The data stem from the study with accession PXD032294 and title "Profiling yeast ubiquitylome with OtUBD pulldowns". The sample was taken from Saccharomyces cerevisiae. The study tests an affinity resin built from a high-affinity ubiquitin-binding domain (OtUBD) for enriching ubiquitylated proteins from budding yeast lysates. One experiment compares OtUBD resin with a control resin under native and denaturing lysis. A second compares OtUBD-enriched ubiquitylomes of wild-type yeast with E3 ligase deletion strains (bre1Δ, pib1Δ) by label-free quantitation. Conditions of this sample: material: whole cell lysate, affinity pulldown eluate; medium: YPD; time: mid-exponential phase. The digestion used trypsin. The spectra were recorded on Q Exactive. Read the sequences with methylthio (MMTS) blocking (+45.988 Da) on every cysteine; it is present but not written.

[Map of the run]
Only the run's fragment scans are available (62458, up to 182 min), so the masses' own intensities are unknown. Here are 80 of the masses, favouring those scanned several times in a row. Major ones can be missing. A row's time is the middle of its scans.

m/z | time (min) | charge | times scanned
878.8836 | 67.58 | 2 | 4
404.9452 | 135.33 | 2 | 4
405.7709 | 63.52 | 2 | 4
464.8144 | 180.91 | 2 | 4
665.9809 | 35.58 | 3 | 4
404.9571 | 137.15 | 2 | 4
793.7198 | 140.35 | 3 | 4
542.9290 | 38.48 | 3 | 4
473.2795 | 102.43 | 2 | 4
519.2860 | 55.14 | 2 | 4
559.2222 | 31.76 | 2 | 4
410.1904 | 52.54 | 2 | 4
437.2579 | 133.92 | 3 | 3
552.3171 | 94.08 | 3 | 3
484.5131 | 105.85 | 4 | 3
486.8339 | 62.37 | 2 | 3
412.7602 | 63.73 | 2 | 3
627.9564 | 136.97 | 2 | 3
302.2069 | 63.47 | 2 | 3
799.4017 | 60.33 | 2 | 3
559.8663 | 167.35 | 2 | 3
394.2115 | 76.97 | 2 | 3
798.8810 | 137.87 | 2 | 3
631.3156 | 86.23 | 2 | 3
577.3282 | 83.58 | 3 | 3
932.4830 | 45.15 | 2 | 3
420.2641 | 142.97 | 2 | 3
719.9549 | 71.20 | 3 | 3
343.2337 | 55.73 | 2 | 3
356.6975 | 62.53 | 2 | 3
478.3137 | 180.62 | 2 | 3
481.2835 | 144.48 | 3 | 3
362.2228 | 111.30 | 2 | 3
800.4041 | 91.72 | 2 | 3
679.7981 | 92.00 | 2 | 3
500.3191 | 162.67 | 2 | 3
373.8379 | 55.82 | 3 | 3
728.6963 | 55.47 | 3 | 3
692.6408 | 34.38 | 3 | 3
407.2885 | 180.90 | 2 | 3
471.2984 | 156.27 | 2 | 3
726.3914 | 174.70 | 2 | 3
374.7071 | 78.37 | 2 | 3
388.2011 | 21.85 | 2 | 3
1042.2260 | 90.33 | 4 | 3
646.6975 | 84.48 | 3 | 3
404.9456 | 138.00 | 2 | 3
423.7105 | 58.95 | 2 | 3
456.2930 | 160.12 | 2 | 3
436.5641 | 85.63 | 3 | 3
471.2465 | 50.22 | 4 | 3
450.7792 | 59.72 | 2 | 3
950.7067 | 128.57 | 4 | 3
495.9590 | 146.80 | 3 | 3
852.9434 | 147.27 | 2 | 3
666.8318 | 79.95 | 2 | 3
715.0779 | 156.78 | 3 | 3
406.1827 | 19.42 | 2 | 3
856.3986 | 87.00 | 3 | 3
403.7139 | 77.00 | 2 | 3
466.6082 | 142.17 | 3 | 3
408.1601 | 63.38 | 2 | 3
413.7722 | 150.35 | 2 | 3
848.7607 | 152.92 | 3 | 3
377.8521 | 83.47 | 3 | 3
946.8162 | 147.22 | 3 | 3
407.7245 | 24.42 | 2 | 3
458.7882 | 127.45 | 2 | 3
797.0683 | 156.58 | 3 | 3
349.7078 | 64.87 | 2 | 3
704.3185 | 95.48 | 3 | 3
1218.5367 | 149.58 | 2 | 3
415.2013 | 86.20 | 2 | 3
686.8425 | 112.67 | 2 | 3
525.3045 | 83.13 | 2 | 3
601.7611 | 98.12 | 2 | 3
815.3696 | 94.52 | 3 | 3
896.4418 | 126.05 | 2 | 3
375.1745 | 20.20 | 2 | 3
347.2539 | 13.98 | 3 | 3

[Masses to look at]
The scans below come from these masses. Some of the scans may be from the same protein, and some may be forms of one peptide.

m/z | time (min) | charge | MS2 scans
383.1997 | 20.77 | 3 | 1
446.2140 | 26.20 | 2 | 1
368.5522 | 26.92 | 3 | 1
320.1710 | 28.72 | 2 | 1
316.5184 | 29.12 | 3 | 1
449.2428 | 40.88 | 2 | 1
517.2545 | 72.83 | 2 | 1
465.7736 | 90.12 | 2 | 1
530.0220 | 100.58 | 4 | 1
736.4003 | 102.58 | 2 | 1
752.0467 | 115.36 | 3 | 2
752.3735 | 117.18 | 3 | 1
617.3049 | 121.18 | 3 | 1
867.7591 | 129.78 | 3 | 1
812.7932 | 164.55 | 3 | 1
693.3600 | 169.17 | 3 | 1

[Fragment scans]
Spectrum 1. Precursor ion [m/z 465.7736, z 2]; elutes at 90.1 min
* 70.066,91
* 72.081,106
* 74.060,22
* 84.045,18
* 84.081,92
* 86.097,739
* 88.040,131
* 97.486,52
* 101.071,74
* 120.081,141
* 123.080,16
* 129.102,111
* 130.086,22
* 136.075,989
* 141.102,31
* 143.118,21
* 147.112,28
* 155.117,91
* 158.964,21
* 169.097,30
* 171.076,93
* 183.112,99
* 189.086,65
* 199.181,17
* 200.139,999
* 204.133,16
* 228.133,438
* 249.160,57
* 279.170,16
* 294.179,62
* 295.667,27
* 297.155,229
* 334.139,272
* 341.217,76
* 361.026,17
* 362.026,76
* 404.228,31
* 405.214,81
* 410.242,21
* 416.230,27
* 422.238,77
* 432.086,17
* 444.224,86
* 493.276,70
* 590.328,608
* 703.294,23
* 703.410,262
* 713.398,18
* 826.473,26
Sequence: NIIPAQFK - 99%
Source protein: Eukaryotic translation initiation factor 3 subunit C (NIP1, P32497)
Peaks accounted for: 70.066 imm. P, 84.045 imm. Q-NH3, 84.081 imm. K-NH3, 86.097 imm. L/I, 101.071 imm. Q, 120.081 imm. F, 129.102 y1-H2O, 130.086 y1-NH3, 141.102 int(PA-CO), 147.112 y1, 169.097 int(PA), 200.139 a2, 228.133 b2, 294.179 y2, 295.667 y5^2, 297.155 int(PAQ), 341.217 b3, 404.228 y3-H2O, 405.214 y3-NH3, 422.238 y3, 444.224 int(PAQF), 493.276 y4, 590.328 y5, 703.410 y6

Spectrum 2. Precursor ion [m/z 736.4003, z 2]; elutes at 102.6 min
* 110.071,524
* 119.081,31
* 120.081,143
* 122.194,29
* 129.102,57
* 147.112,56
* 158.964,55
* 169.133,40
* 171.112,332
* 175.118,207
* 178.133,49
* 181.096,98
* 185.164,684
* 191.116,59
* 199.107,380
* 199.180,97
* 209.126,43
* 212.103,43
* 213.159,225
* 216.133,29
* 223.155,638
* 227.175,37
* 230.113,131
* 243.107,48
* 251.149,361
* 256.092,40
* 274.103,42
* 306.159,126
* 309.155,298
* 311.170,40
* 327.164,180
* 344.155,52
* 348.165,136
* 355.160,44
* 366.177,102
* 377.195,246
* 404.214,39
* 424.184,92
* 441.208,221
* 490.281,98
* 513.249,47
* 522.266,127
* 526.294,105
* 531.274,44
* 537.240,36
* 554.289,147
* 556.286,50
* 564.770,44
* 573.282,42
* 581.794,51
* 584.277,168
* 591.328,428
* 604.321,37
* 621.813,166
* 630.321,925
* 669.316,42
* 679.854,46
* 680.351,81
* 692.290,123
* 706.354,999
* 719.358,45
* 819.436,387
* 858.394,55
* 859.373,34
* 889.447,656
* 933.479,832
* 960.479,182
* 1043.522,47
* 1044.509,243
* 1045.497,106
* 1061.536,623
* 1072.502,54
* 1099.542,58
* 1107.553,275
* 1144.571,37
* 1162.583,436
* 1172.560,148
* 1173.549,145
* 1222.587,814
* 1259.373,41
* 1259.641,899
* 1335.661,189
Sequence: IVPTQNIDTLAMR - 99%
Source protein: ERAD-associated E3 ubiquitin-protein ligase HRD1 (HRD1, Q08109)
Peaks accounted for: 171.112 int(PT-CO), 175.118 y1, 181.096 int(PT-H2O), 185.164 a2, 199.107 int(PT), 212.103 int(TQ-H2O), 213.159 b2, 230.113 int(TQ), 243.107 int(QN), 306.159 y2, 309.155 int(PTQ-H2O), 327.164 int(PTQ), 344.155 int(TQN), 377.195 y3, 441.208 int(PTQN), 490.281 y4, 522.266 y9-H2O^2, 531.274 y9^2, 554.289 int(PTQNI), 573.282 y10-NH3^2, 581.794 y10^2, 591.328 y5, 621.813 y11-NH3^2, 630.321 y11^2, 669.316 int(PTQNID), 679.854 y12^2, 706.354 y6, 819.436 y7, 933.479 y8, 1043.522 y9-H2O, 1044.509 y9-NH3, 1061.536 y9, 1144.571 y10-H2O, 1162.583 y10, 1259.641 y11

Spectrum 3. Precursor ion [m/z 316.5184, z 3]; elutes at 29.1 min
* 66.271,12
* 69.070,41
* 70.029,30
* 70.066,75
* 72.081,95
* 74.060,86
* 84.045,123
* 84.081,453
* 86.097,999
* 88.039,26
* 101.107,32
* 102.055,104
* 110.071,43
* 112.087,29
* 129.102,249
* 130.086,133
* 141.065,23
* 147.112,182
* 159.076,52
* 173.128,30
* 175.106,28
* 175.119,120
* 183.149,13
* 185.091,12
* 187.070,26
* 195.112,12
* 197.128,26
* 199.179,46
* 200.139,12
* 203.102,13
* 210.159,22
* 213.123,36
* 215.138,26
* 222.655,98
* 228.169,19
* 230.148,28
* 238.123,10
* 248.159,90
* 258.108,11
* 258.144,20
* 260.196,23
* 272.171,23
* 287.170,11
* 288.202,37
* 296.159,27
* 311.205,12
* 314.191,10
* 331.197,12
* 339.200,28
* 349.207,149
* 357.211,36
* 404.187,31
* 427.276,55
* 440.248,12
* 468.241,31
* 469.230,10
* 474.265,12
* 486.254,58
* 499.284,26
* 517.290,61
Sequence: KVEELTTK - 99%
Source protein: ATP-dependent RNA helicase eIF4A (TIF1, P10081)
Peaks accounted for: 72.081 imm. V, 74.060 y1^2, 84.045 imm. E-H2O, 84.081 imm. K-NH3, 86.097 imm. L/I, 101.107 a1, 102.055 imm. E, 129.102 y1-H2O, 130.086 y1-NH3, 147.112 y1, 175.106 y3^2, 185.091 int(TT-H2O), 197.128 int(LT-H2O), 203.102 int(TT), 210.159 b2-H2O, 215.138 int(LT), 228.169 b2, 230.148 y2-H2O, 248.159 y2, 331.197 y3-H2O, 339.200 b3-H2O, 349.207 y3, 357.211 b3, 468.241 b4-H2O, 469.230 b4-NH3, 486.254 b4

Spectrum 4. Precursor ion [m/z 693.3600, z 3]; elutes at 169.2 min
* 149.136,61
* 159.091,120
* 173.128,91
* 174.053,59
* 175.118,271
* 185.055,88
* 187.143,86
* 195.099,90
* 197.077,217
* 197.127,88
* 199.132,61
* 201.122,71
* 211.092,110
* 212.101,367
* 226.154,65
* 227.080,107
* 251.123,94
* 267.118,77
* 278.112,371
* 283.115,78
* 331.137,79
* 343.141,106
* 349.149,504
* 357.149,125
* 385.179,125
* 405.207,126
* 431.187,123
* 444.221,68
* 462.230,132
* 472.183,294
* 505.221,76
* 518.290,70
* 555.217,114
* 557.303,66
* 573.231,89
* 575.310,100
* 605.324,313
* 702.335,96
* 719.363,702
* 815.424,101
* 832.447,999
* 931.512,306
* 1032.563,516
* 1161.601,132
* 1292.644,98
Sequence: SW[+3.9949]ALLPNMETVLNSLTER - 90%
Source protein: Eukaryotic translation initiation factor 3 subunit C (NIP1, P32497)
Peaks accounted for: 159.091 imm. W, 173.128 int(TV-CO), 175.118 y1, 201.122 int(TV), 212.101 int(PN), 278.112 b2, 331.137 b3-H2O, 343.141 int(PNM), 349.149 b3, 405.207 y3, 444.221 b4-H2O, 462.230 b4, 472.183 int(PNME), 518.290 y4, 557.303 b5-H2O, 573.231 int(PNMET), 575.310 b5, 605.324 y5, 702.335 y6-NH3, 719.363 y6, 815.424 y7-NH3, 832.447 y7, 931.512 y8, 1032.563 y9, 1161.601 y10, 1292.644 y11

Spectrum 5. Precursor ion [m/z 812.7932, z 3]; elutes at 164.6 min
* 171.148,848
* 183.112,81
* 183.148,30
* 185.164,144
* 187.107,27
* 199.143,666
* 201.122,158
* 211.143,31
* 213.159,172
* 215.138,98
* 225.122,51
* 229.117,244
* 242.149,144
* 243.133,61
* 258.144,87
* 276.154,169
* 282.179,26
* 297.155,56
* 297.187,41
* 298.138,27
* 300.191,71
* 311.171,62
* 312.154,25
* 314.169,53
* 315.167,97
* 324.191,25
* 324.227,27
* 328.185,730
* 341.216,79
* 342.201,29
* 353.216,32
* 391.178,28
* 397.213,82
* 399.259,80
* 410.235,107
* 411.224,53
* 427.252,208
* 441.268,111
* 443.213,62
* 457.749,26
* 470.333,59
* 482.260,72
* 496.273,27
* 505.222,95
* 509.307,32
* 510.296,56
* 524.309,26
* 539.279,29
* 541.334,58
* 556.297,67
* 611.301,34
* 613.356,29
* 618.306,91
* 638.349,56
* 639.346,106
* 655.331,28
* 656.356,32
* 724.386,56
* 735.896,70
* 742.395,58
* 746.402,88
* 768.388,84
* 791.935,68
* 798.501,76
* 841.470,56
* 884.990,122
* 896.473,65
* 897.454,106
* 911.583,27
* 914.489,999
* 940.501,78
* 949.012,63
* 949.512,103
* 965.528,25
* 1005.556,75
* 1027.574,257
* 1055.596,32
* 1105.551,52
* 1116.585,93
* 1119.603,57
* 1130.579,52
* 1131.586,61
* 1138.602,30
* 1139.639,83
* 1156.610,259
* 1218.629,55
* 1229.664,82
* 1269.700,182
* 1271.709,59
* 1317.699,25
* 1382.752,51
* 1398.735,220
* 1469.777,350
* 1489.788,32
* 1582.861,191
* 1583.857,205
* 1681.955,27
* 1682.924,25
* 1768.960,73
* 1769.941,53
Sequence: VVEVLQSVIAELEIPAKLNDEK - 99%
Source protein: Eukaryotic translation initiation factor 3 subunit C (NIP1, P32497)
Peaks accounted for: 171.148 a2, 183.148 int(IP-CO), 185.164 int(VL-CO), 187.107 int(SV), 199.143 b2, 201.122 int(VE-CO), 211.143 int(IP), 213.159 int(VL), 215.138 int(EL-CO), 225.122 int(EL-H2O), 229.117 int(VE), 242.149 int(LQ), 243.133 int(EL), 258.144 y2-H2O, 276.154 y2, 282.179 int(IPA), 297.155 int(QSV-H2O), 300.191 a3, 314.169 int(IAE), 315.167 int(QSV), 324.191 int(EVL-H2O), 328.185 b3, 341.216 int(VLQ), 342.201 int(EVL), 391.178 y3, 399.259 a4, 411.224 int(EIPA), 427.252 b4, 441.268 int(VEVL), 443.213 int(AELE), 457.749 y8^2, 505.222 y4, 618.306 y5, 639.346 int(PAKLND), 746.402 y6, 791.935 y14^2, 841.470 y15^2, 884.990 y16^2, 896.473 y8-H2O, 914.489 y8, 940.501 y17-NH3^2, 949.012 y17^2, 949.512 y17^2 M+1, 1005.556 y18^2, 1027.574 y9, 1119.603 y20^2, 1138.602 y10-H2O, 1156.610 y10, 1269.700 y11, 1398.735 y12, 1469.777 y13, 1582.861 y14, 1583.857 y14 M+1, 1768.960 y16

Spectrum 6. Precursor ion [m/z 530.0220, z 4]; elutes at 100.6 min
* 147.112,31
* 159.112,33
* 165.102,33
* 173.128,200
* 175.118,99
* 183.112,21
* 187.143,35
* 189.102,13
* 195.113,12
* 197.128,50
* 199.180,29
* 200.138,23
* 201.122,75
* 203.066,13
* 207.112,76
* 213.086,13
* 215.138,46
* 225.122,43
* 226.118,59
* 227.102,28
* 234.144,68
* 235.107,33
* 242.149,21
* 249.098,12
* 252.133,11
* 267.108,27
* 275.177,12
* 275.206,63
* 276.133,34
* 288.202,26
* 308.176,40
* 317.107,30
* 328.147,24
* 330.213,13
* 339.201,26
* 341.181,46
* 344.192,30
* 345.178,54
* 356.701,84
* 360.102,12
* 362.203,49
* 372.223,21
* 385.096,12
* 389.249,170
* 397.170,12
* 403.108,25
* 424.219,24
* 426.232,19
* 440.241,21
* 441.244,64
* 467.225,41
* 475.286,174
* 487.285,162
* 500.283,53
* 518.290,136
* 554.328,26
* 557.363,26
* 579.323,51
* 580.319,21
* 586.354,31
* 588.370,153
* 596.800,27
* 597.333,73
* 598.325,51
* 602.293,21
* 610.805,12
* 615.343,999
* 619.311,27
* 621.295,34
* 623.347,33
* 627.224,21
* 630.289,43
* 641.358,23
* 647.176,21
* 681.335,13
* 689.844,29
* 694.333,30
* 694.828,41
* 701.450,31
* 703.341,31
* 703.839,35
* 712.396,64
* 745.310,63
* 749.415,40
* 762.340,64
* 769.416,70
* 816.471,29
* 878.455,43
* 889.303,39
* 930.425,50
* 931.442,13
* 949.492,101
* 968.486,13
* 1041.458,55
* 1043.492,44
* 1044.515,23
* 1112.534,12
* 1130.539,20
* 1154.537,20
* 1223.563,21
Sequence: SLEHYDKLSFQGPPETLR - 99%
Source protein: Eukaryotic translation initiation factor 3 subunit C (NIP1, P32497)
Peaks accounted for: 173.128 a2, 175.118 y1, 183.112 b2-H2O, 187.143 int(TL-CO), 195.113 int(PP), 197.128 int(TL-H2O), 201.122 b2, 207.112 int(SF-CO), 215.138 int(TL), 227.102 int(PE), 235.107 int(SF), 249.098 int(EH-H2O), 252.133 int(GPP), 267.108 int(EH), 276.133 int(FQ), 288.202 y2, 308.176 y5^2, 328.147 int(PET), 356.701 y6^2, 372.223 y3-NH3, 389.249 y3, 440.241 y8-H2O^2, 467.225 b4, 500.283 y4-H2O, 518.290 y4, 597.333 y5-H2O, 602.293 a5, 610.805 b10^2, 615.343 y5, 630.289 b5, 694.333 b12-H2O^2, 694.828 b12-NH3^2, 703.341 b12^2, 703.839 b12^2 M+1, 712.396 y6, 745.310 b6, 769.416 y7, 968.486 b8-H2O
Probable co-eluting peptide: ELGDDDEDLLIQSK (3+), giving 147.112 y1, 234.144 y2, 362.203 y3, 475.286 y4, 588.370 y5, 701.450 y6, 889.303 b8

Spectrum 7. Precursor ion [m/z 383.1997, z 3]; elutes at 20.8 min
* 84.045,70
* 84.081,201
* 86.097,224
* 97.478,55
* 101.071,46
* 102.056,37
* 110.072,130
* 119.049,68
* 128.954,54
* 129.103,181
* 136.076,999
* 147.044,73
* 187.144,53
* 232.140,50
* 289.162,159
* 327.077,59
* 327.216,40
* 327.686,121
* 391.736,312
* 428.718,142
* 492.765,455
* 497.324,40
Sequence: YSDERPRPK - 99%
Source protein: Cytokinesis protein 3 (CYK3, Q07533)
Peaks accounted for: 84.045 imm. E-H2O, 84.081 imm. K-NH3, 102.056 imm. E, 129.103 y1-H2O, 136.076 imm. Y, 327.216 y5^2, 391.736 y6^2, 492.765 y8^2, 497.324 y4

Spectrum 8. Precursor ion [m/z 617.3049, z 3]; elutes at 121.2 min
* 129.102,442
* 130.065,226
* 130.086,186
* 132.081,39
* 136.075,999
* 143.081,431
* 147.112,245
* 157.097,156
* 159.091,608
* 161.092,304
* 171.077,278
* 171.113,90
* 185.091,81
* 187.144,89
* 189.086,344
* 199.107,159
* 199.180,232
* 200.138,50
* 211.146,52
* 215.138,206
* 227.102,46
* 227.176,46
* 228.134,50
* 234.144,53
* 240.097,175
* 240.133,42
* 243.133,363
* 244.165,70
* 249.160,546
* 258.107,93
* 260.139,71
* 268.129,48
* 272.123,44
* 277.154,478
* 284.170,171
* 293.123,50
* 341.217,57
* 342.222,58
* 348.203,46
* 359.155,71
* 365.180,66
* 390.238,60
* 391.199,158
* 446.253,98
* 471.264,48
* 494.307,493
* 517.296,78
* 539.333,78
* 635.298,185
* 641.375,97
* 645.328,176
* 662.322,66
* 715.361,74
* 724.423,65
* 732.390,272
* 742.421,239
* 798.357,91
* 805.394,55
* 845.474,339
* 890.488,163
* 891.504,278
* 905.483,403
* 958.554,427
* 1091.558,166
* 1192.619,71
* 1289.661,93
Sequence: STSTPSPTWYTFPLHK - 90%
Source protein: ERAD-associated E3 ubiquitin-protein ligase HRD1 (HRD1, Q08109)
Peaks accounted for: 129.102 y1-H2O, 130.086 y1-NH3, 136.075 imm. Y, 147.112 y1, 157.097 int(PS-CO), 159.091 imm. W, 161.092 a2, 171.077 b2-H2O, 171.113 int(TP-CO), 185.091 int(PS), 189.086 b2, 199.107 int(TP), 258.107 b3-H2O, 284.170 y2, 348.203 int(PLH), 359.155 b4-H2O, 494.307 y4, 641.375 y5, 645.328 y10^2, 742.421 y6, 905.483 y7, 1091.558 y8, 1192.619 y9, 1289.661 y10

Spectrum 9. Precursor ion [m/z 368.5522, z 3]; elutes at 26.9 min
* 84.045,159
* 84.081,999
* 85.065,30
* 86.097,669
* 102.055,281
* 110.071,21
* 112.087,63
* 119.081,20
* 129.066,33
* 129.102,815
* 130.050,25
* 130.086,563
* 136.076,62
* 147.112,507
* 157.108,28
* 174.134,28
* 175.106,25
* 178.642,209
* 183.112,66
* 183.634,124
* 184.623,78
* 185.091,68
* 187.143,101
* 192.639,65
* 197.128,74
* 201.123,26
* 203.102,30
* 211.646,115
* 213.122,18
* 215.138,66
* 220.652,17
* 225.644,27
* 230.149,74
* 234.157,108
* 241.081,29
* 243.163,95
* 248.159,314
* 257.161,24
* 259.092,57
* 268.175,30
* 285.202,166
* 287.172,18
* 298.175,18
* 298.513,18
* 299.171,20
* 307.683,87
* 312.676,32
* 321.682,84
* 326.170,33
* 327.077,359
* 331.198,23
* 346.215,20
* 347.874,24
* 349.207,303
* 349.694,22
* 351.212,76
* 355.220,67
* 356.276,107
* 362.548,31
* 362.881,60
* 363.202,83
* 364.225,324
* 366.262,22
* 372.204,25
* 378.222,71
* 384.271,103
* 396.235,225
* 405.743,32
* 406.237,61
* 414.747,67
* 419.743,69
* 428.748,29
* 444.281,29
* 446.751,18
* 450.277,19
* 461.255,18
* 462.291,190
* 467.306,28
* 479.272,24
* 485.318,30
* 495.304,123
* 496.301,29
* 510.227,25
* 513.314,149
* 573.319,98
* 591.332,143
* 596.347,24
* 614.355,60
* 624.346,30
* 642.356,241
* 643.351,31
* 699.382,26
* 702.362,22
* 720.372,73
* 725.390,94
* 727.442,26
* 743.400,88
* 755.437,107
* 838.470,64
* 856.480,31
Compared with scan 3, this peptide measures about 156.10 Da heavier. Shared peaks include that scan's y1, y2, y3 and y3^2. Moved by the same mass: that scan's b2 to 384.271 (b3 here), b3 to 513.314 (b4 here), b4 to 642.356 (b5 here).
Sequence: RKVEELTTK - 99%
Source protein: ATP-dependent RNA helicase eIF4A (TIF1, P10081)
Peaks accounted for: 84.045 imm. E-H2O, 84.081 imm. K-NH3, 86.097 imm. L/I, 102.055 imm. E, 112.087 imm. R-NH3, 129.102 y1-H2O, 130.086 y1-NH3, 147.112 y1, 175.106 y3^2, 183.634 b3-H2O^2, 185.091 int(TT-H2O), 187.143 int(LT-CO), 192.639 b3^2, 197.128 int(LT-H2O), 203.102 int(TT), 215.138 int(LT), 230.149 y2-H2O, 241.081 int(EE-H2O), 248.159 y2, 257.161 b4^2, 259.092 int(EE), 268.175 b2-NH3, 285.202 b2, 312.676 b5-H2O^2, 321.682 b5^2, 331.198 y3-H2O, 349.207 y3, 356.276 a3, 362.548 parent-H2O^3, 362.881 parent-NH3^3, 366.262 b3-H2O, 378.222 b6^2, 384.271 b3, 419.743 b7-H2O^2, 428.748 b7^2, 444.281 y4-H2O, 462.291 y4, 479.272 b8^2, 485.318 a4, 495.304 b4-H2O, 513.314 b4, 573.319 y5-H2O, 591.332 y5, 624.346 b5-H2O, 642.356 b5, 702.362 y6-H2O, 720.372 y6, 727.442 a6, 755.437 b6, 838.470 b7-H2O, 856.480 b7

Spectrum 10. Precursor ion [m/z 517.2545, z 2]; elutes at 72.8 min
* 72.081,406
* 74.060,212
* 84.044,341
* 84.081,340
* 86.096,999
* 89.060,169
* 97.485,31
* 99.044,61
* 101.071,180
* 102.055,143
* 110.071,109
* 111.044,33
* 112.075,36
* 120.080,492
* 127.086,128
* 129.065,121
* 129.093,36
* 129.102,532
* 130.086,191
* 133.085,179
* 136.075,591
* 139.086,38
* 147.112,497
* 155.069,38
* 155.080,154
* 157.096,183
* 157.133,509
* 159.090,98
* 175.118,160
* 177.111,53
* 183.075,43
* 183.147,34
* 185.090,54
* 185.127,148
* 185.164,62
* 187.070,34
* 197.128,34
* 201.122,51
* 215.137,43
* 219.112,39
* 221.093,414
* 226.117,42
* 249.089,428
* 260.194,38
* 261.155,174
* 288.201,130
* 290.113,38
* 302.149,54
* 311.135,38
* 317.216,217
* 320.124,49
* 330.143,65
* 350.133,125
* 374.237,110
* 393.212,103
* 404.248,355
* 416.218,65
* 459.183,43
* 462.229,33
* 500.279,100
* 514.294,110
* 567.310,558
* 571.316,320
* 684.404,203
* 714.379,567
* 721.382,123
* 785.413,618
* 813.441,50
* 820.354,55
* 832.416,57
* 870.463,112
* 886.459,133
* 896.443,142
Sequence: M[+15.9949]TAFYSGIK - 99%
Source protein: Eukaryotic translation initiation factor 3 subunit C (NIP1, P32497)
Peaks accounted for: 74.060 imm. T, 84.081 imm. K-NH3, 86.096 imm. L/I, 120.080 imm. F, 129.102 y1-H2O, 130.086 y1-NH3, 136.075 imm. Y, 147.112 y1, 185.090 b2-CH4SO, 219.112 int(AF), 221.093 a2, 249.089 b2, 260.194 y2, 311.135 int(FY), 317.216 y3, 320.124 b3, 393.212 y7^2, 404.248 y4, 567.310 y5, 714.379 y6, 785.413 y7, 886.459 y8

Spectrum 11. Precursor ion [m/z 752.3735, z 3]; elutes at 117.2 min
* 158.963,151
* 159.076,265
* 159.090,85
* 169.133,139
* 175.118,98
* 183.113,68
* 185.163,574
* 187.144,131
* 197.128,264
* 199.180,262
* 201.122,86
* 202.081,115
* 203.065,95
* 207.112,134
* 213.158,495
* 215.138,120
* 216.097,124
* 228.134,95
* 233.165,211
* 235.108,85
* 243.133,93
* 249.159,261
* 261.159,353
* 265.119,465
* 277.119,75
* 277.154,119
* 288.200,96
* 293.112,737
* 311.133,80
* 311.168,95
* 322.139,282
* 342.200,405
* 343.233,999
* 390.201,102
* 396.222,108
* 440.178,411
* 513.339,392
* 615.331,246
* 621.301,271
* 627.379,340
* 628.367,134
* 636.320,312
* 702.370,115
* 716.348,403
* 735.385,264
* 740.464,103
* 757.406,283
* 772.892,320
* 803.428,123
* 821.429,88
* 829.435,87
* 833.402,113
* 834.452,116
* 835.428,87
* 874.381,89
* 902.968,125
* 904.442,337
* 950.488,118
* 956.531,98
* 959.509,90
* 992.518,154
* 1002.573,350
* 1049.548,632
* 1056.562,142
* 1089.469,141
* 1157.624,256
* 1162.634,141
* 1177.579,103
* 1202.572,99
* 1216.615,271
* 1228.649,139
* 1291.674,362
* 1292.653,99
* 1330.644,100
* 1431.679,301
Sequence: SAYEFLITNSDEKEN[+0.9840]GIPVK - 98%
Source protein: ERAD-associated E3 ubiquitin-protein ligase HRD1 (HRD1, Q08109)
Peaks accounted for: 159.076 b2, 322.139 b3, 343.233 y3, 390.201 int(EFL), 440.178 int(YEF), 513.339 y5, 628.367 y6, 716.348 y13^2, 757.406 y7, 772.892 y14^2, 829.435 y15^2, 902.968 y16^2, 1330.644 y12

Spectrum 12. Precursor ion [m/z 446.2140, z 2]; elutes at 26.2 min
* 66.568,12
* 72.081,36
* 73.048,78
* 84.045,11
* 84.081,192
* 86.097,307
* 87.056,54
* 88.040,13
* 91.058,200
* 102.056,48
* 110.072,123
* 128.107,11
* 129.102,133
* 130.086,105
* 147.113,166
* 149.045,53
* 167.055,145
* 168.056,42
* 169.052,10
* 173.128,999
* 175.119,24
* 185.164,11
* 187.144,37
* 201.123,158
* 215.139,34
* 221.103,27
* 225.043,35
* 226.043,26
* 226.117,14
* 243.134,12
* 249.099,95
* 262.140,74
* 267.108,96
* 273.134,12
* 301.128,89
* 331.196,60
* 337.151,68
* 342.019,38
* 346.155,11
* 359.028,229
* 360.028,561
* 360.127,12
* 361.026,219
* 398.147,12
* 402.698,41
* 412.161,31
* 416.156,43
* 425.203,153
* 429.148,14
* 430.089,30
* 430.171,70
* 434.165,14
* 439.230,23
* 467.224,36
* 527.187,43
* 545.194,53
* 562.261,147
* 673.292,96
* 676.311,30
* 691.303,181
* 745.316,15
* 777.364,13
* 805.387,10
Against scan 6, this peptide measures about 1225.65 Da lighter. Shared peaks include that scan's b2, b4 and b6.
Sequence: SLEHYDK - 99%
Source protein: Eukaryotic translation initiation factor 3 subunit C (NIP1, P32497)
Peaks accounted for: 84.045 imm. E-H2O, 84.081 imm. K-NH3, 86.097 imm. L/I, 88.040 imm. D, 102.056 imm. E, 110.072 imm. H, 129.102 y1-H2O, 130.086 y1-NH3, 147.113 y1, 173.128 a2, 201.123 b2, 215.139 int(LE-CO), 243.134 int(LE), 249.099 int(EH-H2O), 262.140 y2, 267.108 int(EH), 273.134 int(HY-CO), 301.128 int(HY), 337.151 y5-H2O^2, 346.155 y5^2, 402.698 y6^2, 412.161 int(EHY-H2O), 416.156 int(HYD), 425.203 y3, 430.171 int(EHY), 439.230 a4, 467.224 b4, 545.194 int(EHYD), 562.261 y4, 673.292 y5-H2O, 691.303 y5, 745.316 b6

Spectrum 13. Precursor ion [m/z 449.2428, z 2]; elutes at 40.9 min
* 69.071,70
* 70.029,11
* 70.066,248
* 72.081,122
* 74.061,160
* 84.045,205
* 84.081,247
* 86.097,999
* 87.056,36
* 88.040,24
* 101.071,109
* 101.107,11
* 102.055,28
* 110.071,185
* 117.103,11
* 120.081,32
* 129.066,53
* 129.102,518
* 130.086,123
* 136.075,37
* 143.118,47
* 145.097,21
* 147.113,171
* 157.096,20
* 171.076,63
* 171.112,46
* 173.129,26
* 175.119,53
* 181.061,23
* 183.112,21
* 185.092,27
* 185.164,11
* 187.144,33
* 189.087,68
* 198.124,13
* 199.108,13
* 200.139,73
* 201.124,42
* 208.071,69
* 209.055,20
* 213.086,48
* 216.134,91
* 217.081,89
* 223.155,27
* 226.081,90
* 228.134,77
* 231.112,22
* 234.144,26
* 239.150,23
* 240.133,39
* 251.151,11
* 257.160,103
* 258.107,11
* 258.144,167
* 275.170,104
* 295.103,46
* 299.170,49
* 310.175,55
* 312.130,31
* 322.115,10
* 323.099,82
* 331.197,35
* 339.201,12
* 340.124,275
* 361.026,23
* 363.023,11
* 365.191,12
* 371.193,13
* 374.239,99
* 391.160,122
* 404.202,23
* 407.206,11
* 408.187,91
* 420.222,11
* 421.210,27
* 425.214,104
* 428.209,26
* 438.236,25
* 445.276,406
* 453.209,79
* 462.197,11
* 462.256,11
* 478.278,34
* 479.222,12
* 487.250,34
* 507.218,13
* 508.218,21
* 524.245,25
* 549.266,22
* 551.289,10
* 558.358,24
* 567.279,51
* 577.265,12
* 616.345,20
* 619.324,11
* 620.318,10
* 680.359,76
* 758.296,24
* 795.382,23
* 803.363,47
Sequence: [-17.0265]-QNNIAVQK - 99%
Source protein: Eukaryotic translation initiation factor 3 subunit C (NIP1, P32497)
Peaks accounted for: 72.081 imm. V, 84.045 a1, 84.081 imm. K-NH3, 86.097 imm. L/I, 87.056 imm. N, 101.071 imm. Q, 101.107 imm. K, 129.102 y1-H2O, 130.086 y1-NH3, 143.118 int(AV-CO), 147.113 y1, 171.112 int(AV), 200.139 int(NI-CO), 208.071 b2-H2O, 209.055 b2-NH3, 226.081 b2, 228.134 int(NI), 257.160 y2-H2O, 258.144 y2-NH3, 275.170 y2, 299.170 int(NIA), 312.130 a3, 322.115 b3-H2O, 323.099 b3-NH3, 340.124 b3, 374.239 y3, 425.214 a4, 445.276 y4, 453.209 b4, 507.218 b5-NH3, 524.245 b5, 558.358 y5

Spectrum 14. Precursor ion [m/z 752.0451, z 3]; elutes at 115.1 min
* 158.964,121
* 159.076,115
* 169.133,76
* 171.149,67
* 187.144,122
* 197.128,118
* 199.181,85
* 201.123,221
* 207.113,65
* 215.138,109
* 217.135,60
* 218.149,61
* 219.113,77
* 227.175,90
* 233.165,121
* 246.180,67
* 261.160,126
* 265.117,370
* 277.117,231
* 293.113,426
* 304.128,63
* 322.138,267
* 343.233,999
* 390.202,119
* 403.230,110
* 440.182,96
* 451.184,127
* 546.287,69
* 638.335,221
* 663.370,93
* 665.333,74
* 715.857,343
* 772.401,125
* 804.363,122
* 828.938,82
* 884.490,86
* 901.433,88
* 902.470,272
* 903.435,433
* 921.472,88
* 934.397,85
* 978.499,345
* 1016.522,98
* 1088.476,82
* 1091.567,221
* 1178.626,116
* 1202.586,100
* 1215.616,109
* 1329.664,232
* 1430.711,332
Compared with scan 11, the neutral mass is about 0.99 Da lighter. Shared peaks include scan 11's b2, b3 and y3. Shifted by that mass, divided by the ion's charge: that scan's y12 to 1329.664, y13^2 to 715.857, y14^2 to 772.401, y15^2 to 828.938, y16^2 to 902.470.
Sequence: SAYEFLITNSDEKENGIPVK - 99%
Source protein: ERAD-associated E3 ubiquitin-protein ligase HRD1 (HRD1, Q08109)
Peaks accounted for: 159.076 b2, 246.180 y2, 304.128 b3-H2O, 322.138 b3, 343.233 y3, 390.202 int(EFL), 440.182 int(YEF), 451.184 b4, 665.333 y12^2, 715.857 y13^2, 772.401 y14^2, 828.938 y15^2, 902.470 y16^2, 1215.616 y11, 1329.664 y12, 1430.711 y13

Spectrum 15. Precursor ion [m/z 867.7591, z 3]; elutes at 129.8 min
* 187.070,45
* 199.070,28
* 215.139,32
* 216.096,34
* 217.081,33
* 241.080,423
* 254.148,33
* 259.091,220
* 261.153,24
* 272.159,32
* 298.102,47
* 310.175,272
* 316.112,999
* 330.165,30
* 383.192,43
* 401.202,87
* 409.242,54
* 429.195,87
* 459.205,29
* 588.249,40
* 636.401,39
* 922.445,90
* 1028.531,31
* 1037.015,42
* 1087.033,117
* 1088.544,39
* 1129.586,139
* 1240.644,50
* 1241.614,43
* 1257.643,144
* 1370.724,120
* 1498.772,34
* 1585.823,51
Sequence: [+42.0106]-SEGITDIEESQIQTNYDKVVYK - 99%
Source protein: ATP-dependent RNA helicase eIF4A (TIF1, P10081)
Peaks accounted for: 187.070 int(EG), 199.070 int(TD-H2O), 215.139 int(IT), 216.096 int(SQ), 217.081 int(TD), 241.080 b2-H2O, 254.148 int(GIT-H2O), 259.091 b2, 272.159 int(GIT), 298.102 b3-H2O, 310.175 y2, 316.112 b3, 330.165 int(ITD), 401.202 a4, 409.242 y3, 429.195 b4, 459.205 int(TDIE), 636.401 y5, 922.445 y15^2, 1028.531 y8, 1087.033 y18^2, 1129.586 y9, 1257.643 y10, 1370.724 y11, 1498.772 y12, 1585.823 y13

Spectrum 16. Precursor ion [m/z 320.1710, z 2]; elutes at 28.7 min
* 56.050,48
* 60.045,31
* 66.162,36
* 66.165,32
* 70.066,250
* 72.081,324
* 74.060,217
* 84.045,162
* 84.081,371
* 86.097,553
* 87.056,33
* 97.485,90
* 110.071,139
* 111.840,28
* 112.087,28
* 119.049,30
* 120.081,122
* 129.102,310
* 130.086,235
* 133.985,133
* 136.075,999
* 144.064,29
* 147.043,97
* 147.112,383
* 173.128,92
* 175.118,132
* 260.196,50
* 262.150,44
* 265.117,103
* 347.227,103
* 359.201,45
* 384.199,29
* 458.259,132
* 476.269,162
Sequence: unknown

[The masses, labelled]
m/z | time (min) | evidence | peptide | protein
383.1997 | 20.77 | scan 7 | YSDERPRPK | CYK3
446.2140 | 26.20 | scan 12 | SLEHYDK | NIP1
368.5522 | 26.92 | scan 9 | RKVEELTTK | TIF1
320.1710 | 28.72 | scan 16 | not assigned | -
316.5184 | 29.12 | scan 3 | KVEELTTK | TIF1
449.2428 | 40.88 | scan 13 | [-17.0265]-QNNIAVQK | NIP1
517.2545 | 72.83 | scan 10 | M[+15.9949]TAFYSGIK | NIP1
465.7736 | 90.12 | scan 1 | NIIPAQFK | NIP1
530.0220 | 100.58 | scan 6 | SLEHYDKLSFQGPPETLR | NIP1
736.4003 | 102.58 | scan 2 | IVPTQNIDTLAMR | HRD1
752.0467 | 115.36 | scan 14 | SAYEFLITNSDEKENGIPVK | HRD1
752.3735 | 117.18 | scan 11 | SAYEFLITNSDEKEN[+0.9840]GIPVK | HRD1
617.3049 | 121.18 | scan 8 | STSTPSPTWYTFPLHK | HRD1
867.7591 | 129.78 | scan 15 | [+42.0106]-SEGITDIEESQIQTNYDKVVYK | TIF1
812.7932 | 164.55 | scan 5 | VVEVLQSVIAELEIPAKLNDEK | NIP1
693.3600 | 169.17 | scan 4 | SW[+3.9949]ALLPNMETVLNSLTER | NIP1

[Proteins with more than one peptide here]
- Scans 1, 4, 5, 6, 10, 12 and 13: 7 peptides of Eukaryotic translation initiation factor 3 subunit C (NIP1, P32497). These scans cover residues 457-464, 493-500, 633-641, 655-672, 699-716 and 752-773 of its 812 residues.
- Scans 2, 8, 11 and 14: 3 peptides of ERAD-associated E3 ubiquitin-protein ligase HRD1 (HRD1, Q08109). These scans cover residues 458-470, 473-488 and 499-518 of its 551 residues.
- Scans 3, 9 and 15: 3 peptides of ATP-dependent RNA helicase eIF4A (TIF1, P10081). These scans cover residues 2-23 and 271-279 of its 395 residues.